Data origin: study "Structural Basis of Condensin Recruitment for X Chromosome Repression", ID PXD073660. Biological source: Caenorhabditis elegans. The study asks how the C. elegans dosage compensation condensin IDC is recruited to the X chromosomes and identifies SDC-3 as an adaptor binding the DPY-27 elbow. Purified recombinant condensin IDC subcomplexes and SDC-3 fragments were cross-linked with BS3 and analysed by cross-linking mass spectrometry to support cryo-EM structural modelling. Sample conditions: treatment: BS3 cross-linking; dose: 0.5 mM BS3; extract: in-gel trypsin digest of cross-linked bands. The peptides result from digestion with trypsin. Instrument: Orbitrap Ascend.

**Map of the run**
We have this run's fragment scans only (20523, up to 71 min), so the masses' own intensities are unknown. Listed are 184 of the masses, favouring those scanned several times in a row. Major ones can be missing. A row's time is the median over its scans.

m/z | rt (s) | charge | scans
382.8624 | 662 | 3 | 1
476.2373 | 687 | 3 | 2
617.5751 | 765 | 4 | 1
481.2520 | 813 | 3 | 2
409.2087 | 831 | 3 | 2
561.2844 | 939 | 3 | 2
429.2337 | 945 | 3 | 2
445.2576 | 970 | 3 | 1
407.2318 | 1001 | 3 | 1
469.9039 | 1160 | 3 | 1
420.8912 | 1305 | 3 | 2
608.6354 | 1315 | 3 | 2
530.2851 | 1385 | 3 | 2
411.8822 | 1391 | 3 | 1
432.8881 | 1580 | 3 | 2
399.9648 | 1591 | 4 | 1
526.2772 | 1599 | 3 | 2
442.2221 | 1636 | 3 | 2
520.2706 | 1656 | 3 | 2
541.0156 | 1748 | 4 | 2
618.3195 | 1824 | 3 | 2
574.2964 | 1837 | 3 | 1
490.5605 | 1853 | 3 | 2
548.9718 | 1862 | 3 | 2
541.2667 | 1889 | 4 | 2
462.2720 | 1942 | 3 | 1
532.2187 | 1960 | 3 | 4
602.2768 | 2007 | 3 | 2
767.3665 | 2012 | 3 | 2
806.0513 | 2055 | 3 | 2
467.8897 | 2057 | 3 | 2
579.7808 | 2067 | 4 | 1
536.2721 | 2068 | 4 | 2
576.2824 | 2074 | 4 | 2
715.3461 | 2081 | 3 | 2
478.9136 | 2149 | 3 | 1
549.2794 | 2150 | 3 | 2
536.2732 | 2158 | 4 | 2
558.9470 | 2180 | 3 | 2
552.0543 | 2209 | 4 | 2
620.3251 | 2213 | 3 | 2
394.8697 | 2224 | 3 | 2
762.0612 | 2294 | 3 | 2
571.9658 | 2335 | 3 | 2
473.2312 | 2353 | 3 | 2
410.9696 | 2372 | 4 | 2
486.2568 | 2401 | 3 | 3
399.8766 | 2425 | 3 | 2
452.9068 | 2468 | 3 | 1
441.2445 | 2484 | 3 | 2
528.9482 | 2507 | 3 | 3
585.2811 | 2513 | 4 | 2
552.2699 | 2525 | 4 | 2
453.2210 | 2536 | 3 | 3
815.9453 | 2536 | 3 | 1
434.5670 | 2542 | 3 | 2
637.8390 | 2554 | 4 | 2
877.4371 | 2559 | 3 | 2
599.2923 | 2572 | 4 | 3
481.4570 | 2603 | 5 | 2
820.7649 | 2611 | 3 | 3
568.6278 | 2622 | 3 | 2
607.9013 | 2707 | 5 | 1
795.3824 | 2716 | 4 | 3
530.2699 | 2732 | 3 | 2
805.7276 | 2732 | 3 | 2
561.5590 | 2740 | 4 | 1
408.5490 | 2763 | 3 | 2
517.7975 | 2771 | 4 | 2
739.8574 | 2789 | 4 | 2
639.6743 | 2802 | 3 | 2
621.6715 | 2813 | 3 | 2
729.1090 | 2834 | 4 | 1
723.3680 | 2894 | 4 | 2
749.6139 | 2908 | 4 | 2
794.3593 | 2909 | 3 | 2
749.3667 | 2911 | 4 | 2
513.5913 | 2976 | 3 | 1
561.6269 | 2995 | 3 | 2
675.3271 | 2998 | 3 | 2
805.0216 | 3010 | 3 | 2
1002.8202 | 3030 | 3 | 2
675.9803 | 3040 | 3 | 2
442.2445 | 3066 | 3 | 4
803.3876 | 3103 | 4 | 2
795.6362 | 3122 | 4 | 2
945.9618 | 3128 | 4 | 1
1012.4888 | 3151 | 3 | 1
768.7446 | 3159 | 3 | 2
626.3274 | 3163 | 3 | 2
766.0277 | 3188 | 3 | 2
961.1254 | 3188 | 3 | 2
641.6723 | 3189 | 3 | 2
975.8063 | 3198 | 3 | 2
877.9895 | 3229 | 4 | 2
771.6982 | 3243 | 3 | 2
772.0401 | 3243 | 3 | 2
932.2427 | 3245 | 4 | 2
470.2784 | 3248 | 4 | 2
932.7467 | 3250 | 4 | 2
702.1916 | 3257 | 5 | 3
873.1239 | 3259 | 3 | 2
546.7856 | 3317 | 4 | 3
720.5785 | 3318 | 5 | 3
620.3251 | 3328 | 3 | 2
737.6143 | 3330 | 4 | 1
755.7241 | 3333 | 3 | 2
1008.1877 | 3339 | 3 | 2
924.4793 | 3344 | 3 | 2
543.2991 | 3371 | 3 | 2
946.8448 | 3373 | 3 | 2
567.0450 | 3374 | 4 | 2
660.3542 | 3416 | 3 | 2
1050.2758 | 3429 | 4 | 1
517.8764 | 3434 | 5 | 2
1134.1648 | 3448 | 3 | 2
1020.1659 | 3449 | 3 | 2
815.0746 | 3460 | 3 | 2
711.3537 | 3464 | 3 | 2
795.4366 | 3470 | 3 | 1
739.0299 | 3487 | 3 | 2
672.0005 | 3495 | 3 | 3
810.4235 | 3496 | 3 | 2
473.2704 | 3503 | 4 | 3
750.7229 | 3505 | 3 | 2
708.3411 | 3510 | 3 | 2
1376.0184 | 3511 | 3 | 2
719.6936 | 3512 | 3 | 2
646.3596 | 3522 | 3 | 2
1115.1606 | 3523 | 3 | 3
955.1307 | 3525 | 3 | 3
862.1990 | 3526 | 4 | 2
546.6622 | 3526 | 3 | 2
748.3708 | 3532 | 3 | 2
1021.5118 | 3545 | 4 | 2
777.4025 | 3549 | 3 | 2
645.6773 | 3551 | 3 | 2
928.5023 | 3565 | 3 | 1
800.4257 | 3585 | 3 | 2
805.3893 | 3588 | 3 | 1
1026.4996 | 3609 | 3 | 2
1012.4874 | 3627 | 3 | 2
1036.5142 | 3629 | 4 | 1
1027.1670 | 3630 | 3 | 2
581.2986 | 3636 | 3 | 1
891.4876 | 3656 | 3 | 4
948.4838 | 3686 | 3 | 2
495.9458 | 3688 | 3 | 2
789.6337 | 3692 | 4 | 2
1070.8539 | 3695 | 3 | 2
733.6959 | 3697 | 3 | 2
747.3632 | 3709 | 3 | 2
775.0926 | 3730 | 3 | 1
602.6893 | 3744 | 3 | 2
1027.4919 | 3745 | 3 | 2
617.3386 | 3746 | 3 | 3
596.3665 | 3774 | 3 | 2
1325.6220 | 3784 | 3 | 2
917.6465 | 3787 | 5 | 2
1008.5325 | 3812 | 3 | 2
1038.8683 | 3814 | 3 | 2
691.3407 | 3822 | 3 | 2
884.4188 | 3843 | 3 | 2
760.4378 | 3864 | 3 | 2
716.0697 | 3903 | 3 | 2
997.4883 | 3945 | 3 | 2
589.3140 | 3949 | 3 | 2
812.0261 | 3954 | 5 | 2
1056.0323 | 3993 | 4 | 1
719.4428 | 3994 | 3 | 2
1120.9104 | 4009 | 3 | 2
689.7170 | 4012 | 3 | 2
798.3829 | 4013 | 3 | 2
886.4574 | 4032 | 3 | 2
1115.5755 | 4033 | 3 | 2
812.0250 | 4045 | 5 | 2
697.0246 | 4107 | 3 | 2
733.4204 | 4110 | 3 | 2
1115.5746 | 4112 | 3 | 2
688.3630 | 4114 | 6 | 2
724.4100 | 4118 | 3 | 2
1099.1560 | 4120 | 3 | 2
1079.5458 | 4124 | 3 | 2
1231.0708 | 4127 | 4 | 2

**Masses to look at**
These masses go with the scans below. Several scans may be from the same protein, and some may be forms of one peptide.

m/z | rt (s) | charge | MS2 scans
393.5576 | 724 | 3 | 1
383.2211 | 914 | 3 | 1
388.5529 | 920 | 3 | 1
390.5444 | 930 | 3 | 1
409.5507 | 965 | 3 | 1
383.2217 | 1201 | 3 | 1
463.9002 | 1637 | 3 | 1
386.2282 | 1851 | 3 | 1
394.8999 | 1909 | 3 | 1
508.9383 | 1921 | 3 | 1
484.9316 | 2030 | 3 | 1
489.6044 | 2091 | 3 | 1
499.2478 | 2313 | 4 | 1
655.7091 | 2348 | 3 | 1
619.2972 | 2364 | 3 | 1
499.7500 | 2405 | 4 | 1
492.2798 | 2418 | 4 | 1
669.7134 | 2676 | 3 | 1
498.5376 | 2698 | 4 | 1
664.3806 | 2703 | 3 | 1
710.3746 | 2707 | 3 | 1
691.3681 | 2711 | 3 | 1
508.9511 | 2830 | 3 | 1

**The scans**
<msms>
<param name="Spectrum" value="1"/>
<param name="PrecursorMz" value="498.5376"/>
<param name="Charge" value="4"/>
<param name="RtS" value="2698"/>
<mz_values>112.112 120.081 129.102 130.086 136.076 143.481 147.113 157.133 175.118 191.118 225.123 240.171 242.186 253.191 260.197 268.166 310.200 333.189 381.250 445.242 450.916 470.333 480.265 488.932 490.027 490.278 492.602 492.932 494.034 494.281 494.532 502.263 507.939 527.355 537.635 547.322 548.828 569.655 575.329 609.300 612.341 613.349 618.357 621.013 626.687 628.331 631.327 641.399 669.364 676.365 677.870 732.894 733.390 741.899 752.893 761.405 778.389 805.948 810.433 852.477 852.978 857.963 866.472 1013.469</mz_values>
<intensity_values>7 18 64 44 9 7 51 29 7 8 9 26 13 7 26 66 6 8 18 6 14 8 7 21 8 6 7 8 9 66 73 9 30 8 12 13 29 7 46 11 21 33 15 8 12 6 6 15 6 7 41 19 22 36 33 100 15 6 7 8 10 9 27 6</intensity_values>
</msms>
Leading candidate: (+26)-LQLKQEEIRADNGPIIK, 0.85; or other, 0.15
What each peak is:
a1: 112.112
y1-H2O: 129.102
y1-NH3: 130.086
y1: 147.113
a2: 240.171
y2-H2O: 242.186
y2: 260.197
b2: 268.166
b5-H2O²⁺: 310.200
b3: 381.250
b11³⁺: 450.916
y4: 470.333
b12³⁺: 488.932
parent-H2O⁴⁺: 494.034
parent-NH3⁴⁺: 494.281
parent-NH3⁴⁺ isotope: 494.532
b13³⁺: 507.939
y5: 527.355
y14³⁺: 537.635
y10²⁺: 548.828
y15³⁺: 575.329
y11²⁺: 613.349
b10²⁺: 618.357
y6: 641.399
y12²⁺: 677.870
b12²⁺: 732.894
y13-NH3²⁺: 733.390
y13²⁺: 741.899
b13-NH3²⁺: 752.893
b13²⁺: 761.405
y14²⁺: 805.948
y8-NH3: 810.433
b15-NH3²⁺: 857.963
b15²⁺: 866.472

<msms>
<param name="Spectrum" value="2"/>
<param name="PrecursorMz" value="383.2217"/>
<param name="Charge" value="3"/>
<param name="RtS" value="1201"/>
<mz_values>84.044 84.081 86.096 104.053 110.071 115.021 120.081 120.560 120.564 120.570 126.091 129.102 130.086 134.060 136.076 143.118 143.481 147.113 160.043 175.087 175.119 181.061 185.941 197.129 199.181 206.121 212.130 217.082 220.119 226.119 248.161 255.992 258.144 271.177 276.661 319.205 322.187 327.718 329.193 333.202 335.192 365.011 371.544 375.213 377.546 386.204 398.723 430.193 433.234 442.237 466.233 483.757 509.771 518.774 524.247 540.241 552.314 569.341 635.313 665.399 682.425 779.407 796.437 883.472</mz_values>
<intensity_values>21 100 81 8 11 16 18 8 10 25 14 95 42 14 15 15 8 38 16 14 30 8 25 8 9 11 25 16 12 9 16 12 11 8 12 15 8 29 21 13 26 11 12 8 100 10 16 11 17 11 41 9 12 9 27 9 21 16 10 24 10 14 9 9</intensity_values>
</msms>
Leading candidate: (ac)-KRELIMSTK, 0.70; or K(ac)RELIMSTK, 0.10; or other, 0.20
The site of the modification is ambiguous.
What each peak is for the first candidate:
immonium E-H2O: 84.044
immonium K-NH3: 84.081
immonium L/I: 86.096
immonium M: 104.053
y1-H2O: 129.102
y1-NH3: 130.086
a1: 143.118
y1: 147.113
b3-NH3²⁺: 220.119
y2: 248.161
b4-NH3²⁺: 276.661
b5-NH3²⁺: 333.202
y3: 335.192
parent-NH3³⁺: 377.546
b6-NH3²⁺: 398.723
b7-NH3²⁺: 442.237
y4: 466.233
b4-NH3: 552.314
b4: 569.341
b5-NH3: 665.399
b5: 682.425
b6-NH3: 796.437
b7-NH3: 883.472

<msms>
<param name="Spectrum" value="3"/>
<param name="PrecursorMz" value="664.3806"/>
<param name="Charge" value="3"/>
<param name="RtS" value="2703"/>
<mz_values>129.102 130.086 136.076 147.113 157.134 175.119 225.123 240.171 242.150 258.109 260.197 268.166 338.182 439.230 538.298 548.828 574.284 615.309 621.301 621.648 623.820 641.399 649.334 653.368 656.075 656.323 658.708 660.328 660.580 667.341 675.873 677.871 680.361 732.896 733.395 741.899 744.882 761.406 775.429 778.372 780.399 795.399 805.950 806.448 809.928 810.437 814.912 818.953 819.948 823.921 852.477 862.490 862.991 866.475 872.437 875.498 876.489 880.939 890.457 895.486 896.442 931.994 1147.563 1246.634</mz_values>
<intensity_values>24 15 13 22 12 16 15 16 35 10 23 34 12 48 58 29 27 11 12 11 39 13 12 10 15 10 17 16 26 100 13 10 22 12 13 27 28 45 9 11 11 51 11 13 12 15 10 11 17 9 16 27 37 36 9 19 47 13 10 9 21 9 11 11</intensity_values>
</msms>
Leading candidate: (+26)-LQLKQEEIRADNGPIIK, 0.30; or other, 0.70
What each peak is:
y1-H2O: 129.102
y1-NH3: 130.086
y1: 147.113
a2: 240.171
y2: 260.197
b2: 268.166
y10²⁺: 548.828
y6: 641.399
parent-NH3³⁺: 658.708
b11²⁺: 675.873
y12²⁺: 677.871
b12²⁺: 732.896
b12²⁺ isotope: 733.395
y13²⁺: 741.899
b13²⁺: 761.406
y14²⁺: 805.950
y14²⁺ isotope: 806.448
b14²⁺: 809.928
y8-NH3: 810.437
y15²⁺: 862.490
y15²⁺ isotope: 862.991
b15²⁺: 866.475
b7: 895.486

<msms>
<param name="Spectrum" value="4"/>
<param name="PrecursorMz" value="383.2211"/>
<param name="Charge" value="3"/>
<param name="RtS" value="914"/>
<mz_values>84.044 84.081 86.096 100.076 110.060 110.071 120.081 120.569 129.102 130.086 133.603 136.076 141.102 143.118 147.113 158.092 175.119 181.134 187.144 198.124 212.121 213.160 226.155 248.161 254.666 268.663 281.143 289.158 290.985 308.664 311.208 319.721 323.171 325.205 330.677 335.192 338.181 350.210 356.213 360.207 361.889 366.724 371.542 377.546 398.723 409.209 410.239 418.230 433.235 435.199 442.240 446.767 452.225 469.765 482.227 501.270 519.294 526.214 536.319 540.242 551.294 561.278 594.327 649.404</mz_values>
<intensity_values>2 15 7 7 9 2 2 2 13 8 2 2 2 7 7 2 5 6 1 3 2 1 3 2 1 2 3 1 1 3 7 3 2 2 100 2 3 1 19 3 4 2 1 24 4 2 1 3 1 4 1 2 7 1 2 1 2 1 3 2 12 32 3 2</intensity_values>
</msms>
Leading candidate: (+26)-KRELIM(ox)STK, 0.35; or other, 0.65
What each peak is:
immonium E-H2O: 84.044
immonium K-NH3: 84.081
immonium L/I: 86.096
y1-H2O: 129.102
y1-NH3: 130.086
y1: 147.113
b3-NH3²⁺: 212.121
y2: 248.161
b4-NH3²⁺: 268.663
b5-NH3²⁺: 325.205
y3: 335.192
parent-CH4SO³⁺: 361.889
parent-NH3³⁺: 377.546
b6-NH3²⁺: 398.723
y4-CH4SO: 418.230
b7-NH3²⁺: 442.240
y4: 482.227
b4-NH3: 536.319
b5-NH3: 649.404

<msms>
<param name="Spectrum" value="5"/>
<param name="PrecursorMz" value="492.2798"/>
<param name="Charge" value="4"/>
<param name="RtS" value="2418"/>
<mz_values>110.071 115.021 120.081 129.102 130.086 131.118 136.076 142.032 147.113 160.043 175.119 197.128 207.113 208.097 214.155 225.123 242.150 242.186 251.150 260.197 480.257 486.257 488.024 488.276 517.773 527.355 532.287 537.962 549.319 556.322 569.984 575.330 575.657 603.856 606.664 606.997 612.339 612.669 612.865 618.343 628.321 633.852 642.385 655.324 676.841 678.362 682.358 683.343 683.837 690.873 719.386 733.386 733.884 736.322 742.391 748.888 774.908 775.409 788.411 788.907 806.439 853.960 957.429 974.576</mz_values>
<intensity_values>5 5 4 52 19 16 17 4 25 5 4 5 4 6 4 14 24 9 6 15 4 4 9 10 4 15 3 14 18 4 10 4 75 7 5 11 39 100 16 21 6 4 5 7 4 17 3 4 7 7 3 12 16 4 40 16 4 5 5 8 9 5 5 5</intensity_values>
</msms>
Against scan 1, this peptide measures about 25.03 Da lighter. The peaks in common include scan 1's y1, y2 and y5. Shifted by that mass, divided by the ion's charge: that scan's b13²⁺ to 748.888, b15²⁺ to 853.960.
Leading candidate: LQLKQEEIRADN(deam)GPIIK, 0.99
What each peak is:
y1-H2O: 129.102
y1-NH3: 130.086
y1: 147.113
a2: 214.155
b2-NH3: 225.123
b2: 242.150
y2-H2O: 242.186
y2: 260.197
parent-NH3⁴⁺: 488.024
parent-NH3⁴⁺ isotope: 488.276
y5: 527.355
y14³⁺: 537.962
y10²⁺: 549.319
y15³⁺: 575.657
y16³⁺: 618.343
y6: 642.385
y12²⁺: 678.362
y13-H2O²⁺: 733.386
y13-NH3²⁺: 733.884
y13²⁺: 742.391
b13²⁺: 748.888
b14-H2O²⁺: 788.411
b14-NH3²⁺: 788.907
y14²⁺: 806.439
b15²⁺: 853.960

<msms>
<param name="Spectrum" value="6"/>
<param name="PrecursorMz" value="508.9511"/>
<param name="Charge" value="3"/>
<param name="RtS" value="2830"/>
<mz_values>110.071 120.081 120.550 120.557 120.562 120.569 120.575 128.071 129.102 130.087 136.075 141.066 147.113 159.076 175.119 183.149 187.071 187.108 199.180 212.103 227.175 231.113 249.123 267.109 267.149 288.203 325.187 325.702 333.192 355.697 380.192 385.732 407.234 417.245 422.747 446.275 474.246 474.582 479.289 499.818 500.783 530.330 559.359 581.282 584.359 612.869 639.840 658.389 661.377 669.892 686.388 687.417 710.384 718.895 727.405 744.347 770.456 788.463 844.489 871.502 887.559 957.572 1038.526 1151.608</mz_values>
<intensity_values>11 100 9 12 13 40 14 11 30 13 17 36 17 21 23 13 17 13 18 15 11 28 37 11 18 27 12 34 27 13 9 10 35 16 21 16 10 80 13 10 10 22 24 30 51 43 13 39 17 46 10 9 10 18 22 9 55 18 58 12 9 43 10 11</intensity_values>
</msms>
Leading candidate: ADNGPIIK(cm)QLEIR, 0.75; or other, 0.25
What each peak is:
a2: 159.076
y1: 175.119
b2: 187.071
y2: 288.203
y3: 417.245
y6²⁺: 422.747
y7²⁺: 479.289
y4: 530.330
y9²⁺: 584.359
y10²⁺: 612.869
y5: 658.389
y11-NH3²⁺: 661.377
y11²⁺: 669.892
y12-NH3²⁺: 718.895
y12²⁺: 727.405
y6: 844.489
y7: 957.572

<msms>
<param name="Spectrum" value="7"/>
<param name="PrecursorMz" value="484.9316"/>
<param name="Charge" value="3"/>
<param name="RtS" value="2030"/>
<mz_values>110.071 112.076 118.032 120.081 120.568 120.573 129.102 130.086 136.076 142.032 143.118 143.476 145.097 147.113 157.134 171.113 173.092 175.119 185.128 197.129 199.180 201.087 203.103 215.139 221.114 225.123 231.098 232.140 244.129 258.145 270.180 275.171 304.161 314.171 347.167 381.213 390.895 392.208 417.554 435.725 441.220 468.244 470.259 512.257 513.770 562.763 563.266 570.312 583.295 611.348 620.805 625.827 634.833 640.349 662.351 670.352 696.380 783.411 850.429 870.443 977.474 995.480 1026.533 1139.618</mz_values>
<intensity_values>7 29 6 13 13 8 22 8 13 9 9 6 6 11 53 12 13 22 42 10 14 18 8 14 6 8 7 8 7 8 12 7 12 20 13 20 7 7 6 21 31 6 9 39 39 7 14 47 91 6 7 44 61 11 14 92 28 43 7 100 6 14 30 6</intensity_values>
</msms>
Leading candidate: IAELK(fo)SSIAAHER, 0.90
What each peak is:
immonium H: 110.071
a2: 157.134
int(AE-CO): 173.092
y1: 175.119
b2: 185.128
int(AE): 201.087
y3²⁺: 221.114
int(K(fo)S): 244.129
int(LK(fo)): 270.180
y2: 304.161
b3: 314.171
y7²⁺: 392.208
y8²⁺: 435.725
y3: 441.220
int(AELK(fo)): 470.259
y4: 512.257
y9²⁺: 513.770
y10²⁺: 570.312
y5: 583.295
y11-H2O²⁺: 625.827
y11²⁺: 634.833
y12²⁺: 670.352
y6: 696.380
y7: 783.411
y8: 870.443
y9: 1026.533
y10: 1139.618

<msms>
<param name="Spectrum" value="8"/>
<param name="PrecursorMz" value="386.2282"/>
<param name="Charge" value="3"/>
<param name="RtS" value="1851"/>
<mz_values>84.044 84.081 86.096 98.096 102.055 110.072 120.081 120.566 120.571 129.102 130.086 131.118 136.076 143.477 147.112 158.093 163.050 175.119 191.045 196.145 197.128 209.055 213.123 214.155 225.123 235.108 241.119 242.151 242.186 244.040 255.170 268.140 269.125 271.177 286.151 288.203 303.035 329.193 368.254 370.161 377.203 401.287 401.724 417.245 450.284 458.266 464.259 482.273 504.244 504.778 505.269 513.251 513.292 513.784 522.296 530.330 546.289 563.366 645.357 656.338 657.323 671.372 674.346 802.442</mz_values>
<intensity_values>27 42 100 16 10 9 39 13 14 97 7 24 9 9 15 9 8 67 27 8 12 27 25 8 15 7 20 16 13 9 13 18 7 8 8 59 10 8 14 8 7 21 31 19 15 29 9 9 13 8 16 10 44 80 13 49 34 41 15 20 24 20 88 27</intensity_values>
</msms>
Leading candidate: LQLKQEEIR, 0.99
What each peak is:
immonium E-H2O: 84.044
immonium K-NH3: 84.081
immonium L/I: 86.096
immonium E: 102.055
y1-NH3: 158.093
y1: 175.119
a2: 214.155
b2-NH3: 225.123
b2: 242.151
int(LK): 242.186
y2-NH3: 271.177
y2: 288.203
y6²⁺: 401.724
y3: 417.245
y7²⁺: 458.266
y8-H2O²⁺: 513.292
y8-NH3²⁺: 513.784
y8²⁺: 522.296
y4: 546.289
y5-H2O: 656.338
y5-NH3: 657.323
y5: 674.346
y6: 802.442

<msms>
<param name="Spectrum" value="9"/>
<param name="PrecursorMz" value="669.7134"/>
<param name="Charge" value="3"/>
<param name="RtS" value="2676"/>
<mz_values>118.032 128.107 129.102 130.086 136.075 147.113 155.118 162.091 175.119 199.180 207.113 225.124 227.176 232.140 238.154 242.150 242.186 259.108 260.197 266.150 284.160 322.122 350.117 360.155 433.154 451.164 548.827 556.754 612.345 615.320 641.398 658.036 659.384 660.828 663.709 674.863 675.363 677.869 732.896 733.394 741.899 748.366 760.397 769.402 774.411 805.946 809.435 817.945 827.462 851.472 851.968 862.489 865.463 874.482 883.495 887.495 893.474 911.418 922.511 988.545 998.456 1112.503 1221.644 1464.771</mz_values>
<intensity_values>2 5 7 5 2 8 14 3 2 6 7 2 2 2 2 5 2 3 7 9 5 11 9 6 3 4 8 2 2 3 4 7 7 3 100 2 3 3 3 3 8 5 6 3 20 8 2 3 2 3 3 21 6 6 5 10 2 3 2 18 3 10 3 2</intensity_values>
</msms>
Relative to scan 1, this peptide measures about 16.00 Da heavier. The peaks in common include that scan's y1, y2, y6, y10²⁺, y12²⁺, y13²⁺ and y14²⁺. Moved by the same mass, divided by the ion's charge: that scan's b2 to 284.160, b13²⁺ to 769.402.
Leading candidate: (ac)-LQLKQEEIRADNGPIIK, 0.80; or other, 0.20
What each peak is:
a1: 128.107
y1-H2O: 129.102
y1-NH3: 130.086
y1: 147.113
int(II-CO): 199.180
int(II): 227.176
int(QL): 242.150
y2-H2O: 242.186
y2: 260.197
b2-H2O: 266.150
b2: 284.160
y10²⁺: 548.827
y6: 641.398
parent-H2O³⁺: 663.709
b11-H2O²⁺: 674.863
b11-NH3²⁺: 675.363
y12²⁺: 677.869
y13-H2O²⁺: 732.896
y13-H2O²⁺ isotope: 733.394
y13²⁺: 741.899
b13-H2O²⁺: 760.397
b13²⁺: 769.402
y14²⁺: 805.946
y8: 827.462
y15²⁺: 862.489
b15-H2O²⁺: 865.463
b7-H2O: 893.474
y13-H2O: 1464.771

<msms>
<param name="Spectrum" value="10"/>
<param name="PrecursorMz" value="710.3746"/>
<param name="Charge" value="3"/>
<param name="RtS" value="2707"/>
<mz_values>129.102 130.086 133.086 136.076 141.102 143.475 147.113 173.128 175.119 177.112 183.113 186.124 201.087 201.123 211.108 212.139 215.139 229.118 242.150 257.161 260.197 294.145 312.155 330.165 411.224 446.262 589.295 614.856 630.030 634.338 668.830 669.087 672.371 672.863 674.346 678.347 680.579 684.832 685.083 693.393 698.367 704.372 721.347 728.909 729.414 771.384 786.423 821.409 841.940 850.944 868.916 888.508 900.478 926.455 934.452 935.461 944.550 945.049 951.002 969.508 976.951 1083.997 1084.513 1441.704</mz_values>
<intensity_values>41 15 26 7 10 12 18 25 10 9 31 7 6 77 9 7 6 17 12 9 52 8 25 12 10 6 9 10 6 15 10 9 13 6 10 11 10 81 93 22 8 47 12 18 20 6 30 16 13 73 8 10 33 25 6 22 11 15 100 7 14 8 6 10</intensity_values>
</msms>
Leading candidate: EVTVEDLDEK(cam)RAQIADLK, 0.50; or EVTVEDLDE(cam)KRAQIADLK, 0.20; or other, 0.30
The site of the modification is ambiguous.
What each peak is for the first candidate:
y1-H2O: 129.102
y1-NH3: 130.086
y1: 147.113
a2: 201.123
b2-H2O: 211.108
b2: 229.118
int(QI): 242.150
y2: 260.197
b3-H2O: 312.155
b3: 330.165
b4-H2O: 411.224
y4: 446.262
y10²⁺: 614.856
y16³⁺: 634.338
y11²⁺: 672.371
parent-H2O³⁺: 704.372
y12²⁺: 728.909
y12²⁺ isotope: 729.414
y13²⁺: 786.423
y14-H2O²⁺: 841.940
y14²⁺: 850.944
y15²⁺: 900.478
b16-H2O²⁺: 926.455
b16²⁺: 935.461
y16²⁺: 951.002

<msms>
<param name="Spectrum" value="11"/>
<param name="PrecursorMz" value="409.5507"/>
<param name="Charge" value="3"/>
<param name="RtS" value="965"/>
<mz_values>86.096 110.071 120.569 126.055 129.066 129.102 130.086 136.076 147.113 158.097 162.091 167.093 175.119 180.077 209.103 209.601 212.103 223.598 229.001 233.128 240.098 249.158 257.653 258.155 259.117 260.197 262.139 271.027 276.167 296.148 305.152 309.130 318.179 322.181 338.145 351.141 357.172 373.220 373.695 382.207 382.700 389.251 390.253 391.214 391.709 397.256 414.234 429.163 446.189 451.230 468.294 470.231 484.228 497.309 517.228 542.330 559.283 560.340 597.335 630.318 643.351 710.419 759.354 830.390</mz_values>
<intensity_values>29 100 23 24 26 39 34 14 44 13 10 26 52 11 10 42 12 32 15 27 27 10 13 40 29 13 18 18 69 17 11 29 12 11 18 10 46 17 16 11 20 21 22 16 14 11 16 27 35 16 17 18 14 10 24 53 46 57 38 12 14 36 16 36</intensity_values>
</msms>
Leading candidate: H(cam)NHALEAHLK, 0.45; or (cam)-HNHALEAHLK, 0.25; or other, 0.30
The site of the modification is ambiguous.
What each peak is for the first candidate:
immonium L/I: 86.096
immonium H: 110.071
y1-H2O: 129.102
y1-NH3: 130.086
y1: 147.113
a1: 167.093
b3²⁺: 223.598
b4²⁺: 259.117
y2: 260.197
b2: 309.130
int(EAH): 338.145
y3: 397.256
b3-NH3: 429.163
b3: 446.189
int(HALE): 451.230
y4: 468.294
b8²⁺: 484.228
b4: 517.228
y5: 597.335
y6: 710.419
b6: 759.354
b7: 830.390

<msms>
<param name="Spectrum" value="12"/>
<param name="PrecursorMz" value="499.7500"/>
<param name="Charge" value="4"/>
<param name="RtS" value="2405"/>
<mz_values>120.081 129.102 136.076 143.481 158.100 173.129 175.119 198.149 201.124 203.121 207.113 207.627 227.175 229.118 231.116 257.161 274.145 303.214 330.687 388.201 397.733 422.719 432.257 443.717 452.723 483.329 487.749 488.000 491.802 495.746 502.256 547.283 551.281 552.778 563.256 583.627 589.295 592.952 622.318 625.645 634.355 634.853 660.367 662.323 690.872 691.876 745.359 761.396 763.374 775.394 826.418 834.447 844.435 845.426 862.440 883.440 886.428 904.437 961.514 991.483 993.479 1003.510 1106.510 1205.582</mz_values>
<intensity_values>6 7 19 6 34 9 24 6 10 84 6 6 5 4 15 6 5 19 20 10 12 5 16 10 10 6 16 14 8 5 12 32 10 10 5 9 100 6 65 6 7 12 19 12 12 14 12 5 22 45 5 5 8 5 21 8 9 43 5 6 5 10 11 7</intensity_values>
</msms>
Leading candidate: MVNYREVTVEDLDEKR, 0.99
What each peak is:
immonium Y: 136.076
int(VT-CO): 173.129
y1: 175.119
int(VT): 201.124
a2: 203.121
y3-H2O²⁺: 207.627
int(EV): 229.118
b2: 231.116
y4²⁺: 274.145
y2: 303.214
y5²⁺: 330.687
y6²⁺: 388.201
y3: 432.257
y7-H2O²⁺: 443.717
y7²⁺: 452.723
y8²⁺: 502.256
y4: 547.283
y13³⁺: 551.281
y9²⁺: 552.778
int(NYRE): 563.256
y14³⁺: 589.295
y15³⁺: 622.318
y5: 660.367
y6: 775.394
y13²⁺: 826.418
y14²⁺: 883.440
y7-H2O: 886.428
y7: 904.437
b8: 993.479
y8: 1003.510

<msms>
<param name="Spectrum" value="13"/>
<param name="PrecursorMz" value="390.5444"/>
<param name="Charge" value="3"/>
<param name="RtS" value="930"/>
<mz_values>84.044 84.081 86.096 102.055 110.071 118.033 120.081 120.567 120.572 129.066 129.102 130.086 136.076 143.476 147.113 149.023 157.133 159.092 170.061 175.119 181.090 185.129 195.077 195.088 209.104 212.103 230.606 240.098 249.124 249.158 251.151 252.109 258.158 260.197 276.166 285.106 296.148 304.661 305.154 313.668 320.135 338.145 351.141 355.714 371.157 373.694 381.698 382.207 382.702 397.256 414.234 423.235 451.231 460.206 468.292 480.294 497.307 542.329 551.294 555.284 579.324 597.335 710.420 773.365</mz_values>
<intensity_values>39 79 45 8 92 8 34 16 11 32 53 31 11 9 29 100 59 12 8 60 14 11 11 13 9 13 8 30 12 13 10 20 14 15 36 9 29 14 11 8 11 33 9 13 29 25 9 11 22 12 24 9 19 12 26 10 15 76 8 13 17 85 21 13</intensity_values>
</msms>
Leading candidate: HNHALEAHLK, 0.99
What each peak is:
immonium E-H2O: 84.044
immonium K-NH3: 84.081
immonium L/I: 86.096
immonium E: 102.055
immonium H: 110.071
y1-H2O: 129.102
y1-NH3: 130.086
y1: 147.113
b3²⁺: 195.088
b4²⁺: 230.606
b2: 252.109
y2: 260.197
int(EAH-H2O): 320.135
int(EAH): 338.145
y6²⁺: 355.714
b3-H2O: 371.157
y3: 397.256
int(HALE): 451.231
b4: 460.206
y4: 468.292
b5-H2O: 555.284
y5-H2O: 579.324
y5: 597.335
y6: 710.420
b7: 773.365

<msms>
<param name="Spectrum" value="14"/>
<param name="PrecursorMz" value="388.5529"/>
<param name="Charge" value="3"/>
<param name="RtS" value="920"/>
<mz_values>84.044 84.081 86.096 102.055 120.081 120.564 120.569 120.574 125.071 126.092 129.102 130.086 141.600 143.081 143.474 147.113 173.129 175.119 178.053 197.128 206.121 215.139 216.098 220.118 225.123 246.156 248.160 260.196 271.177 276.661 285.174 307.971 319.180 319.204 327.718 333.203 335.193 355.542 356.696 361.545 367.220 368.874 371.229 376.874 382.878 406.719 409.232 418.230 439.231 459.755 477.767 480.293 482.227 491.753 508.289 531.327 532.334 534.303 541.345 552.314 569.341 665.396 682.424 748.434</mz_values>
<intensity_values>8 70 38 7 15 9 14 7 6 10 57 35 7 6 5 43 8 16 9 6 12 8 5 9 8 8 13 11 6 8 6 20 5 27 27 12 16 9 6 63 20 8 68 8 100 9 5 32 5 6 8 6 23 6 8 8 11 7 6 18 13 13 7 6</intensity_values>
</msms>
Leading candidate: (ac)-KRELIM(ox)STK, 0.65; or K(ac)RELIM(ox)STK, 0.15; or other, 0.20
The site of the modification is ambiguous.
What each peak is for the first candidate:
immonium E-H2O: 84.044
immonium K-NH3: 84.081
immonium L/I: 86.096
immonium E: 102.055
y1-H2O: 129.102
y1-NH3: 130.086
y1: 147.113
b3-NH3²⁺: 220.118
y2: 248.160
b4-NH3²⁺: 276.661
b4²⁺: 285.174
b5-NH3²⁺: 333.203
y3: 335.193
parent-CH4SO³⁺: 367.220
parent-NH3³⁺: 382.878
b6-NH3²⁺: 406.719
y4-CH4SO: 418.230
b3-NH3: 439.231
y4: 482.227
a4: 541.345
b4-NH3: 552.314
b4: 569.341
b5-NH3: 665.396
b5: 682.424

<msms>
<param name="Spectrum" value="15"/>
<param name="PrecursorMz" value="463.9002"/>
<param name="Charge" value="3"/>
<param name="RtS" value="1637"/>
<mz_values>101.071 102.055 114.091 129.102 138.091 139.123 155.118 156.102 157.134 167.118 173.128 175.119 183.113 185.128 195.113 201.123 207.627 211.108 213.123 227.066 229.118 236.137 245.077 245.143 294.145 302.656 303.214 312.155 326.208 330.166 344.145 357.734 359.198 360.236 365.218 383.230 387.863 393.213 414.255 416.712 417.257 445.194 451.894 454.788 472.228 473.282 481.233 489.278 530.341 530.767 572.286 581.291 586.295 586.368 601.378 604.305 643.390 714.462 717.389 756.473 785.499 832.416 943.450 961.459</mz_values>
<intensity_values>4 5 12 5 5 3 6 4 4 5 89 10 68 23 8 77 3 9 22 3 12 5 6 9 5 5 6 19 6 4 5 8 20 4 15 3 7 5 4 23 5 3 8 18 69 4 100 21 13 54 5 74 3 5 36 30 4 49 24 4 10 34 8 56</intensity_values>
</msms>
Leading candidate: EVTVEDLDEK(cam)R, 0.55; or EVTVEDLDE(cam)KR, 0.20; or other, 0.25
The site of the modification is ambiguous.
What each peak is for the first candidate:
a1: 102.055
y1: 175.119
a2: 201.123
b2-H2O: 211.108
int(ED-H2O): 227.066
b2: 229.118
y3-H2O²⁺: 236.137
int(ED): 245.077
y3²⁺: 245.143
y4-NH3²⁺: 294.145
y4²⁺: 302.656
b3-H2O: 312.155
b3: 330.166
int(VED): 344.145
y5²⁺: 359.198
y2: 360.236
y9³⁺: 387.863
y6²⁺: 416.712
int(TVED): 445.194
y7-H2O²⁺: 472.228
y7²⁺: 481.233
y3: 489.278
y8²⁺: 530.767
y9-H2O²⁺: 572.286
y9²⁺: 581.291
y4-H2O: 586.295
y4: 604.305
y5: 717.389
y6: 832.416
y7-H2O: 943.450
y7: 961.459

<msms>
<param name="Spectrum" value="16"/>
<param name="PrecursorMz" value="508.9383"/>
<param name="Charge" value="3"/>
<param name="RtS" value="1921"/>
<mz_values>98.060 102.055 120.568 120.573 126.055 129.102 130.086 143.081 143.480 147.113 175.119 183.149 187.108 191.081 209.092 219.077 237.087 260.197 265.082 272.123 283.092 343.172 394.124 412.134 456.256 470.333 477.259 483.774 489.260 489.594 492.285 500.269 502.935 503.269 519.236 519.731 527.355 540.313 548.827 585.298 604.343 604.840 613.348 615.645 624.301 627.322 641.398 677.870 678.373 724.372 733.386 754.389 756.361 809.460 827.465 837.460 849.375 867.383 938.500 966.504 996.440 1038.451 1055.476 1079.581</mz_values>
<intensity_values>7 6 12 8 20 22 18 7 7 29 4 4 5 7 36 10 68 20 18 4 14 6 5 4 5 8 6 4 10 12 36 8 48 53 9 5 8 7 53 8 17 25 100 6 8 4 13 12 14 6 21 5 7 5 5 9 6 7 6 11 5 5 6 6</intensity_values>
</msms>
Relative to scan 5, this peptide measures about 441.30 Da lighter. Recurring here: scan 5's y1, y2 and y5.
Leading candidate: (ac)-QEEIRADNGPIIK, 0.65; or other, 0.35
What each peak is:
immonium E: 102.055
y1-H2O: 129.102
y1-NH3: 130.086
a1: 143.081
y1: 147.113
y2: 260.197
a2: 272.123
b2-NH3: 283.092
int(RAD): 343.172
b3-NH3: 412.134
int(IRAD): 456.256
y4: 470.333
y9-NH3²⁺: 483.774
y9²⁺: 492.285
parent-H2O³⁺: 502.935
parent-H2O³⁺ isotope: 503.269
b9-H2O²⁺: 519.236
b9-NH3²⁺: 519.731
y5: 527.355
y10-NH3²⁺: 540.313
y10²⁺: 548.827
y11-H2O²⁺: 604.343
y11-NH3²⁺: 604.840
y11²⁺: 613.348
b11-H2O²⁺: 624.301
y6: 641.398
y12²⁺: 677.870
y12²⁺ isotope: 678.373
y8: 827.465
b7-NH3: 867.383
b9-NH3: 1038.451
b9: 1055.476

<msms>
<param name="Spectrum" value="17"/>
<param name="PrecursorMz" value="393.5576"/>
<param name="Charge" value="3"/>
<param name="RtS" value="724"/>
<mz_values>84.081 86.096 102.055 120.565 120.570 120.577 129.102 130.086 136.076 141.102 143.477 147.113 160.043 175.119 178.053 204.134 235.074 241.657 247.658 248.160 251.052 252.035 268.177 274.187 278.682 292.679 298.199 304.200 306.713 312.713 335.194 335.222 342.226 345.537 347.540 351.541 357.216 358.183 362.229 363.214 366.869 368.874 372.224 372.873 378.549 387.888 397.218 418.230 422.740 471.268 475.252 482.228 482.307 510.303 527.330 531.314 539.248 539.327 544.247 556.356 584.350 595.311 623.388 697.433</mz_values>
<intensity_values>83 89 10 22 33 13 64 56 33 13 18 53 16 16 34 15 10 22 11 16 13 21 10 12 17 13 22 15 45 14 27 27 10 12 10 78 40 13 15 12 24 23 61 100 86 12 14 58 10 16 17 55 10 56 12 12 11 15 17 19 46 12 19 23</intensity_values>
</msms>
Leading candidate: K(cam)RELIM(ox)STK, 0.35; or (cam)-KRELIM(ox)STK, 0.20; or KRE(cam)LIM(ox)STK, 0.15; or other, 0.30
The site of the modification is ambiguous.
What each peak is for the first candidate:
immonium K-NH3: 84.081
immonium L/I: 86.096
immonium E: 102.055
y1-H2O: 129.102
y1-NH3: 130.086
y1: 147.113
y2: 248.160
b4²⁺: 292.679
y3: 335.194
b2: 342.226
parent-CH4SO³⁺: 372.224
y4-CH4SO: 418.230
b6²⁺: 422.740
b3: 471.268
y4: 482.228
y5-CH4SO: 531.314
a4: 556.356
b4: 584.350
y5: 595.311
b5: 697.433

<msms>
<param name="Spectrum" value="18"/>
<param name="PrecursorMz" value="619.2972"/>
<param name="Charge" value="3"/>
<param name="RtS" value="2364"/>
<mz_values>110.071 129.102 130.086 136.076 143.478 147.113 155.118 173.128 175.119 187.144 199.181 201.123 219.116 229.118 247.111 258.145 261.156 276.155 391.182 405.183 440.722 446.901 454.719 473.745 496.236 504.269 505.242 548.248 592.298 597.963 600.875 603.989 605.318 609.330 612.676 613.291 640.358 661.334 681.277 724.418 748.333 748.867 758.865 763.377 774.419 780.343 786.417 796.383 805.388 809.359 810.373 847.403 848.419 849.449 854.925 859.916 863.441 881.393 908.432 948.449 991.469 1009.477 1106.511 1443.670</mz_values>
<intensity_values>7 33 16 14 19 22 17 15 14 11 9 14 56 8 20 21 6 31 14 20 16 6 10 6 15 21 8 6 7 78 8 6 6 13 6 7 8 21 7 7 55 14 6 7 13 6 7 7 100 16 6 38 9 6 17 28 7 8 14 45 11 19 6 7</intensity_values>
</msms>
Leading candidate: M(ox)VNYREVTVEDLDEK, 0.99
What each peak is:
y1-H2O: 129.102
y1-NH3: 130.086
immonium Y: 136.076
y1: 147.113
int(VT-CO): 173.128
int(VT): 201.123
a2: 219.116
int(EV): 229.118
b2: 247.111
y2-H2O: 258.145
y2: 276.155
y3: 391.182
b6²⁺: 405.183
b7²⁺: 454.719
b8-H2O²⁺: 496.236
y4: 504.269
b8²⁺: 505.242
parent-CH4SO³⁺: 597.963
parent-H2O³⁺: 613.291
y6: 748.333
y13-H2O²⁺: 796.383
y13²⁺: 805.388
b6: 809.359
y7: 847.403
y14²⁺: 854.925
b7: 908.432
y8: 948.449
b8-H2O: 991.469
b8: 1009.477

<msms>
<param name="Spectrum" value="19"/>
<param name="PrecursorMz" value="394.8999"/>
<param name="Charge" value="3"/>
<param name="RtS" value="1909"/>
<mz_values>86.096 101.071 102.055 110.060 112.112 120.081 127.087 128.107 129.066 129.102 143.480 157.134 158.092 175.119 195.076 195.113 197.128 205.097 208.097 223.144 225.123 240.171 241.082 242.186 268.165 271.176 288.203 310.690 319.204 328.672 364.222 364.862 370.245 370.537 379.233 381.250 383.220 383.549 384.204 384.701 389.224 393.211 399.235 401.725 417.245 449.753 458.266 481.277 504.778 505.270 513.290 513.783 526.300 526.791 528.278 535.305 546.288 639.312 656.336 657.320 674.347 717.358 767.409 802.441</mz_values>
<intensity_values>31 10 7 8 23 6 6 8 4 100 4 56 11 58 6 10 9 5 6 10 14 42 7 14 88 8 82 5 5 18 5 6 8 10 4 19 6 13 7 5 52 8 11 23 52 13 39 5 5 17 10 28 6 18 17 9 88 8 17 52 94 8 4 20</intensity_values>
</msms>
Compared with scan 8, this peptide measures about 26.02 Da heavier. Shared peaks include that scan's y1, y2, y3, y4, y5, y6, y6²⁺ and y7²⁺. Moved by the same mass: scan 8's b2 to 268.165.
Leading candidate: (+26)-LQLKQEEIR, 0.85; or other, 0.15
What each peak is:
immonium L/I: 86.096
immonium Q: 101.071
immonium E: 102.055
a1: 112.112
y1-NH3: 158.092
y1: 175.119
a2: 240.171
int(LK): 242.186
b2: 268.165
y2-NH3: 271.176
y2: 288.203
b5-NH3²⁺: 310.690
b5²⁺: 319.204
y5-H2O²⁺: 328.672
b3-NH3: 364.222
int(QLK): 370.245
b3: 381.250
parent-NH3³⁺: 389.224
y6-NH3²⁺: 393.211
y3-H2O: 399.235
y6²⁺: 401.725
y3: 417.245
y7-NH3²⁺: 449.753
y7²⁺: 458.266
y8-H2O²⁺: 513.290
y8-NH3²⁺: 513.783
y4-H2O: 528.278
y4: 546.288
y5-H2O: 656.336
y5-NH3: 657.320
y5: 674.347
y6: 802.441

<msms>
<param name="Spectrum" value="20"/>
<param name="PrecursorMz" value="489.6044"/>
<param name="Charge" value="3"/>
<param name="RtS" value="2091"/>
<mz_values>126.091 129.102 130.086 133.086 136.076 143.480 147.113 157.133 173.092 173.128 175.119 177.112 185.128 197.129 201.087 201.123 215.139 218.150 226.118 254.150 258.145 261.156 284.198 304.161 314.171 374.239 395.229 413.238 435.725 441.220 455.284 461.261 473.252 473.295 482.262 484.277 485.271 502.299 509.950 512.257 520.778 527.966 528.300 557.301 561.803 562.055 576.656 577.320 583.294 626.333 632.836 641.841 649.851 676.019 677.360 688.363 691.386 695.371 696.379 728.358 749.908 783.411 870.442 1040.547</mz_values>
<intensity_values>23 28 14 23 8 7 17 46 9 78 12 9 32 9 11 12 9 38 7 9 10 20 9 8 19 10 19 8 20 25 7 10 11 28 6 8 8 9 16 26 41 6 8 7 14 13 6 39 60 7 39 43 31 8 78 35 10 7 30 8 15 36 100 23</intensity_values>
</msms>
Against scan 7, this peptide measures about 14.02 Da heavier. The peaks in common include that scan's y2, y3, y4, y5, y6, y7, y8 and y8²⁺. Moved by the same mass, divided by the ion's charge: scan 7's y9 to 1040.547, y9²⁺ to 520.778, y10²⁺ to 577.320, y11²⁺ to 641.841, y12²⁺ to 677.360.
Leading candidate: IAELK(ac)SSIAAHER, 0.90
What each peak is:
immonium K(ac)-NH3: 126.091
a2: 157.133
int(AE-CO): 173.092
int(SI-CO): 173.128
y1: 175.119
b2: 185.128
int(AE): 201.087
int(SI): 201.123
int(K(ac)S): 258.145
int(LK(ac)): 284.198
y2: 304.161
b3: 314.171
int(ELK(ac)-H2O): 395.229
int(ELK(ac)): 413.238
y8²⁺: 435.725
y3: 441.220
int(AELK(ac)): 484.277
y4: 512.257
y9²⁺: 520.778
y10²⁺: 577.320
y5: 583.294
y11-H2O²⁺: 632.836
y11²⁺: 641.841
y12²⁺: 677.360
y6: 696.379
y7: 783.411
y8: 870.442
y9: 1040.547

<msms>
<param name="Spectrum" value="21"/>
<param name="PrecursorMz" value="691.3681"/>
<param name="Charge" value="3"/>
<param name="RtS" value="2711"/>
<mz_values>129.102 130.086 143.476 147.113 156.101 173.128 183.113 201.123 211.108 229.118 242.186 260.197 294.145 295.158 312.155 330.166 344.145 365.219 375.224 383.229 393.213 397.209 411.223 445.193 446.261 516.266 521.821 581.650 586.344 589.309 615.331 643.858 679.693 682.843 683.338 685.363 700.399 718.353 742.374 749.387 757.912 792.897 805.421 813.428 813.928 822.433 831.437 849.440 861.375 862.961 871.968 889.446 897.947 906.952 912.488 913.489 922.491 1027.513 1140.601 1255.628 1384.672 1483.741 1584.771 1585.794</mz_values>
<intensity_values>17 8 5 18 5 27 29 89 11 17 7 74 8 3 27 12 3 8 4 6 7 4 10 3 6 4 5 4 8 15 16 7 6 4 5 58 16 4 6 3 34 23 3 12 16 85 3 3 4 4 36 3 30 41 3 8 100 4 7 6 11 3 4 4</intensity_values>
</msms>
Leading candidate: EVTVEDLDEKRAQIADLK, 0.99
What each peak is:
y1-H2O: 129.102
y1-NH3: 130.086
y1: 147.113
a2: 201.123
b2-H2O: 211.108
b2: 229.118
y2-H2O: 242.186
y2: 260.197
b3-H2O: 312.155
b3: 330.166
int(VED): 344.145
y3: 375.224
b4-H2O: 411.223
int(TVED): 445.193
y4: 446.261
y9²⁺: 521.821
y15³⁺: 581.650
y10²⁺: 586.344
y16³⁺: 615.331
y11²⁺: 643.858
parent-H2O³⁺: 685.363
y12²⁺: 700.399
y13²⁺: 757.912
y14-H2O²⁺: 813.428
y14-H2O²⁺ isotope: 813.928
y14²⁺: 822.433
b15²⁺: 849.440
y15-H2O²⁺: 862.961
y15²⁺: 871.968
b16-H2O²⁺: 897.947
b16²⁺: 906.952
y16-H2O²⁺: 913.489
y16²⁺: 922.491

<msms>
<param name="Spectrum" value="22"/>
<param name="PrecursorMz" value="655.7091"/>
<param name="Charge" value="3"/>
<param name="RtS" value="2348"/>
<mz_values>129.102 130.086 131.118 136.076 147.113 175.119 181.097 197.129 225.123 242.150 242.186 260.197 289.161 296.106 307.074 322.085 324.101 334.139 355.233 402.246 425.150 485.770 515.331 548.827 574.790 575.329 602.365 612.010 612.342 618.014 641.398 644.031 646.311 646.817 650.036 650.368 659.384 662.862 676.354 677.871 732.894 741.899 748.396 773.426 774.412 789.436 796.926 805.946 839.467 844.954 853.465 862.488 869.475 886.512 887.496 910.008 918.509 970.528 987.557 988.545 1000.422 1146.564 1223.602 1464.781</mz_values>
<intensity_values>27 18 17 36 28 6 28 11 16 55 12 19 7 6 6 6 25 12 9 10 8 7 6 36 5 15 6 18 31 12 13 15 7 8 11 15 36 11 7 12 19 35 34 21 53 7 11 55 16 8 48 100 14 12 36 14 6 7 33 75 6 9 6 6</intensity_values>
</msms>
Compared with scan 5, the neutral mass is about 0.98 Da lighter. Shared peaks include that scan's b2, y1 and y2. Shifted by that mass, divided by the ion's charge: that scan's b13²⁺ to 748.396, b15²⁺ to 853.465, y6 to 641.398, y10²⁺ to 548.827, y12²⁺ to 677.871.
Leading candidate: LQLKQEEIRADNGPIIK, 0.99
What each peak is:
y1-H2O: 129.102
y1-NH3: 130.086
y1: 147.113
b2-NH3: 225.123
b2: 242.150
y2-H2O: 242.186
y2: 260.197
b3: 355.233
y10²⁺: 548.827
y15³⁺: 575.329
y16³⁺: 618.014
y6: 641.398
parent-NH3³⁺: 650.036
parent-NH3³⁺ isotope: 650.368
b11²⁺: 662.862
y12²⁺: 677.871
y13-H2O²⁺: 732.894
y13²⁺: 741.899
b13²⁺: 748.396
b14²⁺: 796.926
y14²⁺: 805.946
b15-NH3²⁺: 844.954
b15²⁺: 853.465
y15²⁺: 862.488
b7: 869.475
b16²⁺: 910.008
y13-H2O: 1464.781

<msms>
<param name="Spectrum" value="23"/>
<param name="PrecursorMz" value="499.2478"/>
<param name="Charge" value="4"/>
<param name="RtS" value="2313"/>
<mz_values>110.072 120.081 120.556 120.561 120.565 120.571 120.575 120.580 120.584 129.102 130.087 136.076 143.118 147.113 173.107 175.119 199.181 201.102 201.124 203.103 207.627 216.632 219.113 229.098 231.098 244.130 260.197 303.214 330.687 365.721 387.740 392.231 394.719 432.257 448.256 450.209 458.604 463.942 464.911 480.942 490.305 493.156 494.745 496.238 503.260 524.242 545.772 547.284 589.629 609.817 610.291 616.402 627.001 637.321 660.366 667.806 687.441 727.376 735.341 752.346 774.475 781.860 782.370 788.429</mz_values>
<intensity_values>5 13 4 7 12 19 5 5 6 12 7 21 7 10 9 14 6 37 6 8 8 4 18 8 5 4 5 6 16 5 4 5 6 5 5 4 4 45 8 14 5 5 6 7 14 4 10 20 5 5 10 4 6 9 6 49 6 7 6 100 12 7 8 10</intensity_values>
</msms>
Against scan 12, the neutral mass is about 2.01 Da lighter. Shared peaks include scan 12's y1, y2, y3, y4, y5 and y5²⁺.
Leading candidate: M(ox)VNYREVT(-h2o)VEDLDEKR, 0.55; or M(ox)VNYRE(-h2o)VTVEDLDEKR, 0.25; or other, 0.20
The site of the modification is ambiguous.
What each peak is for the first candidate:
immonium Y: 136.076
y1: 175.119
y3-H2O²⁺: 207.627
y3²⁺: 216.632
b2-H2O: 229.098
y2: 303.214
y5²⁺: 330.687
y3: 432.257
parent-H2O⁴⁺: 494.745
b8²⁺: 496.238
b9²⁺: 545.772
y4: 547.284
b10²⁺: 610.291
y5: 660.366
b11²⁺: 667.806
b13²⁺: 781.860

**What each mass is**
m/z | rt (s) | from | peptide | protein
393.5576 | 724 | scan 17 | K(cam)RELIM(ox)STK (only a guess) | dpy-27, if the peptide is right
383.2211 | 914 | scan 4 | (+26)-KRELIM(ox)STK (only a guess) | dpy-27, if the peptide is right
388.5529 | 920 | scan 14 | (ac)-KRELIM(ox)STK (uncertain) | dpy-27, if the peptide is right
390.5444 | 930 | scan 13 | HNHALEAHLK | dpy-27
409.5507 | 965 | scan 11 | H(cam)NHALEAHLK (only a guess) | dpy-27, if the peptide is right
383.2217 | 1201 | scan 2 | (ac)-KRELIMSTK (uncertain) | dpy-27, if the peptide is right
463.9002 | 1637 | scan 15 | EVTVEDLDEK(cam)R (uncertain) | dpy-27, if the peptide is right
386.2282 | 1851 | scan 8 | LQLKQEEIR | dpy-27
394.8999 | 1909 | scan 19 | (+26)-LQLKQEEIR | dpy-27
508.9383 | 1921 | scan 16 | (ac)-QEEIRADNGPIIK (uncertain) | dpy-27, if the peptide is right
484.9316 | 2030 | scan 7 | IAELK(fo)SSIAAHER | dpy-27
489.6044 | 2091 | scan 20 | IAELK(ac)SSIAAHER | dpy-27
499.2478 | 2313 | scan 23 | M(ox)VNYREVT(-h2o)VEDLDEKR (site uncertain) | dpy-27
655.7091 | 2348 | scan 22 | LQLKQEEIRADNGPIIK | dpy-27
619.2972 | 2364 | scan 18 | M(ox)VNYREVTVEDLDEK | dpy-27
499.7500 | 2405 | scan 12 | MVNYREVTVEDLDEKR | dpy-27
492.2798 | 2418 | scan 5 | LQLKQEEIRADN(deam)GPIIK | dpy-27
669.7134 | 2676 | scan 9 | (ac)-LQLKQEEIRADNGPIIK (uncertain) | dpy-27, if the peptide is right
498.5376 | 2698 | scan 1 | (+26)-LQLKQEEIRADNGPIIK | dpy-27
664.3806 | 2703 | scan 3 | (+26)-LQLKQEEIRADNGPIIK (only a guess) | dpy-27, if the peptide is right
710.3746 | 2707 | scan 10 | EVTVEDLDEK(cam)RAQIADLK (only a guess) | dpy-27, if the peptide is right
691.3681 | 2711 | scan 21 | EVTVEDLDEKRAQIADLK | dpy-27
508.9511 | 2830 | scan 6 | ADNGPIIK(cm)QLEIR (uncertain) | dpy-27, if the peptide is right

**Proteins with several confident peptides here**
- Scans 1, 5, 7, 8, 12, 13, 18, 19, 20, 21, 22 and 23: 7 peptides of Chromosome condensation protein dpy-27 (dpy-27, P48996). These scans cover residues 797-823, 843-855 and 857-879 of its 1469 residues. Scans 2, 3, 4, 6, 9, 10, 11, 14, 15, 16 and 17 may belong here too.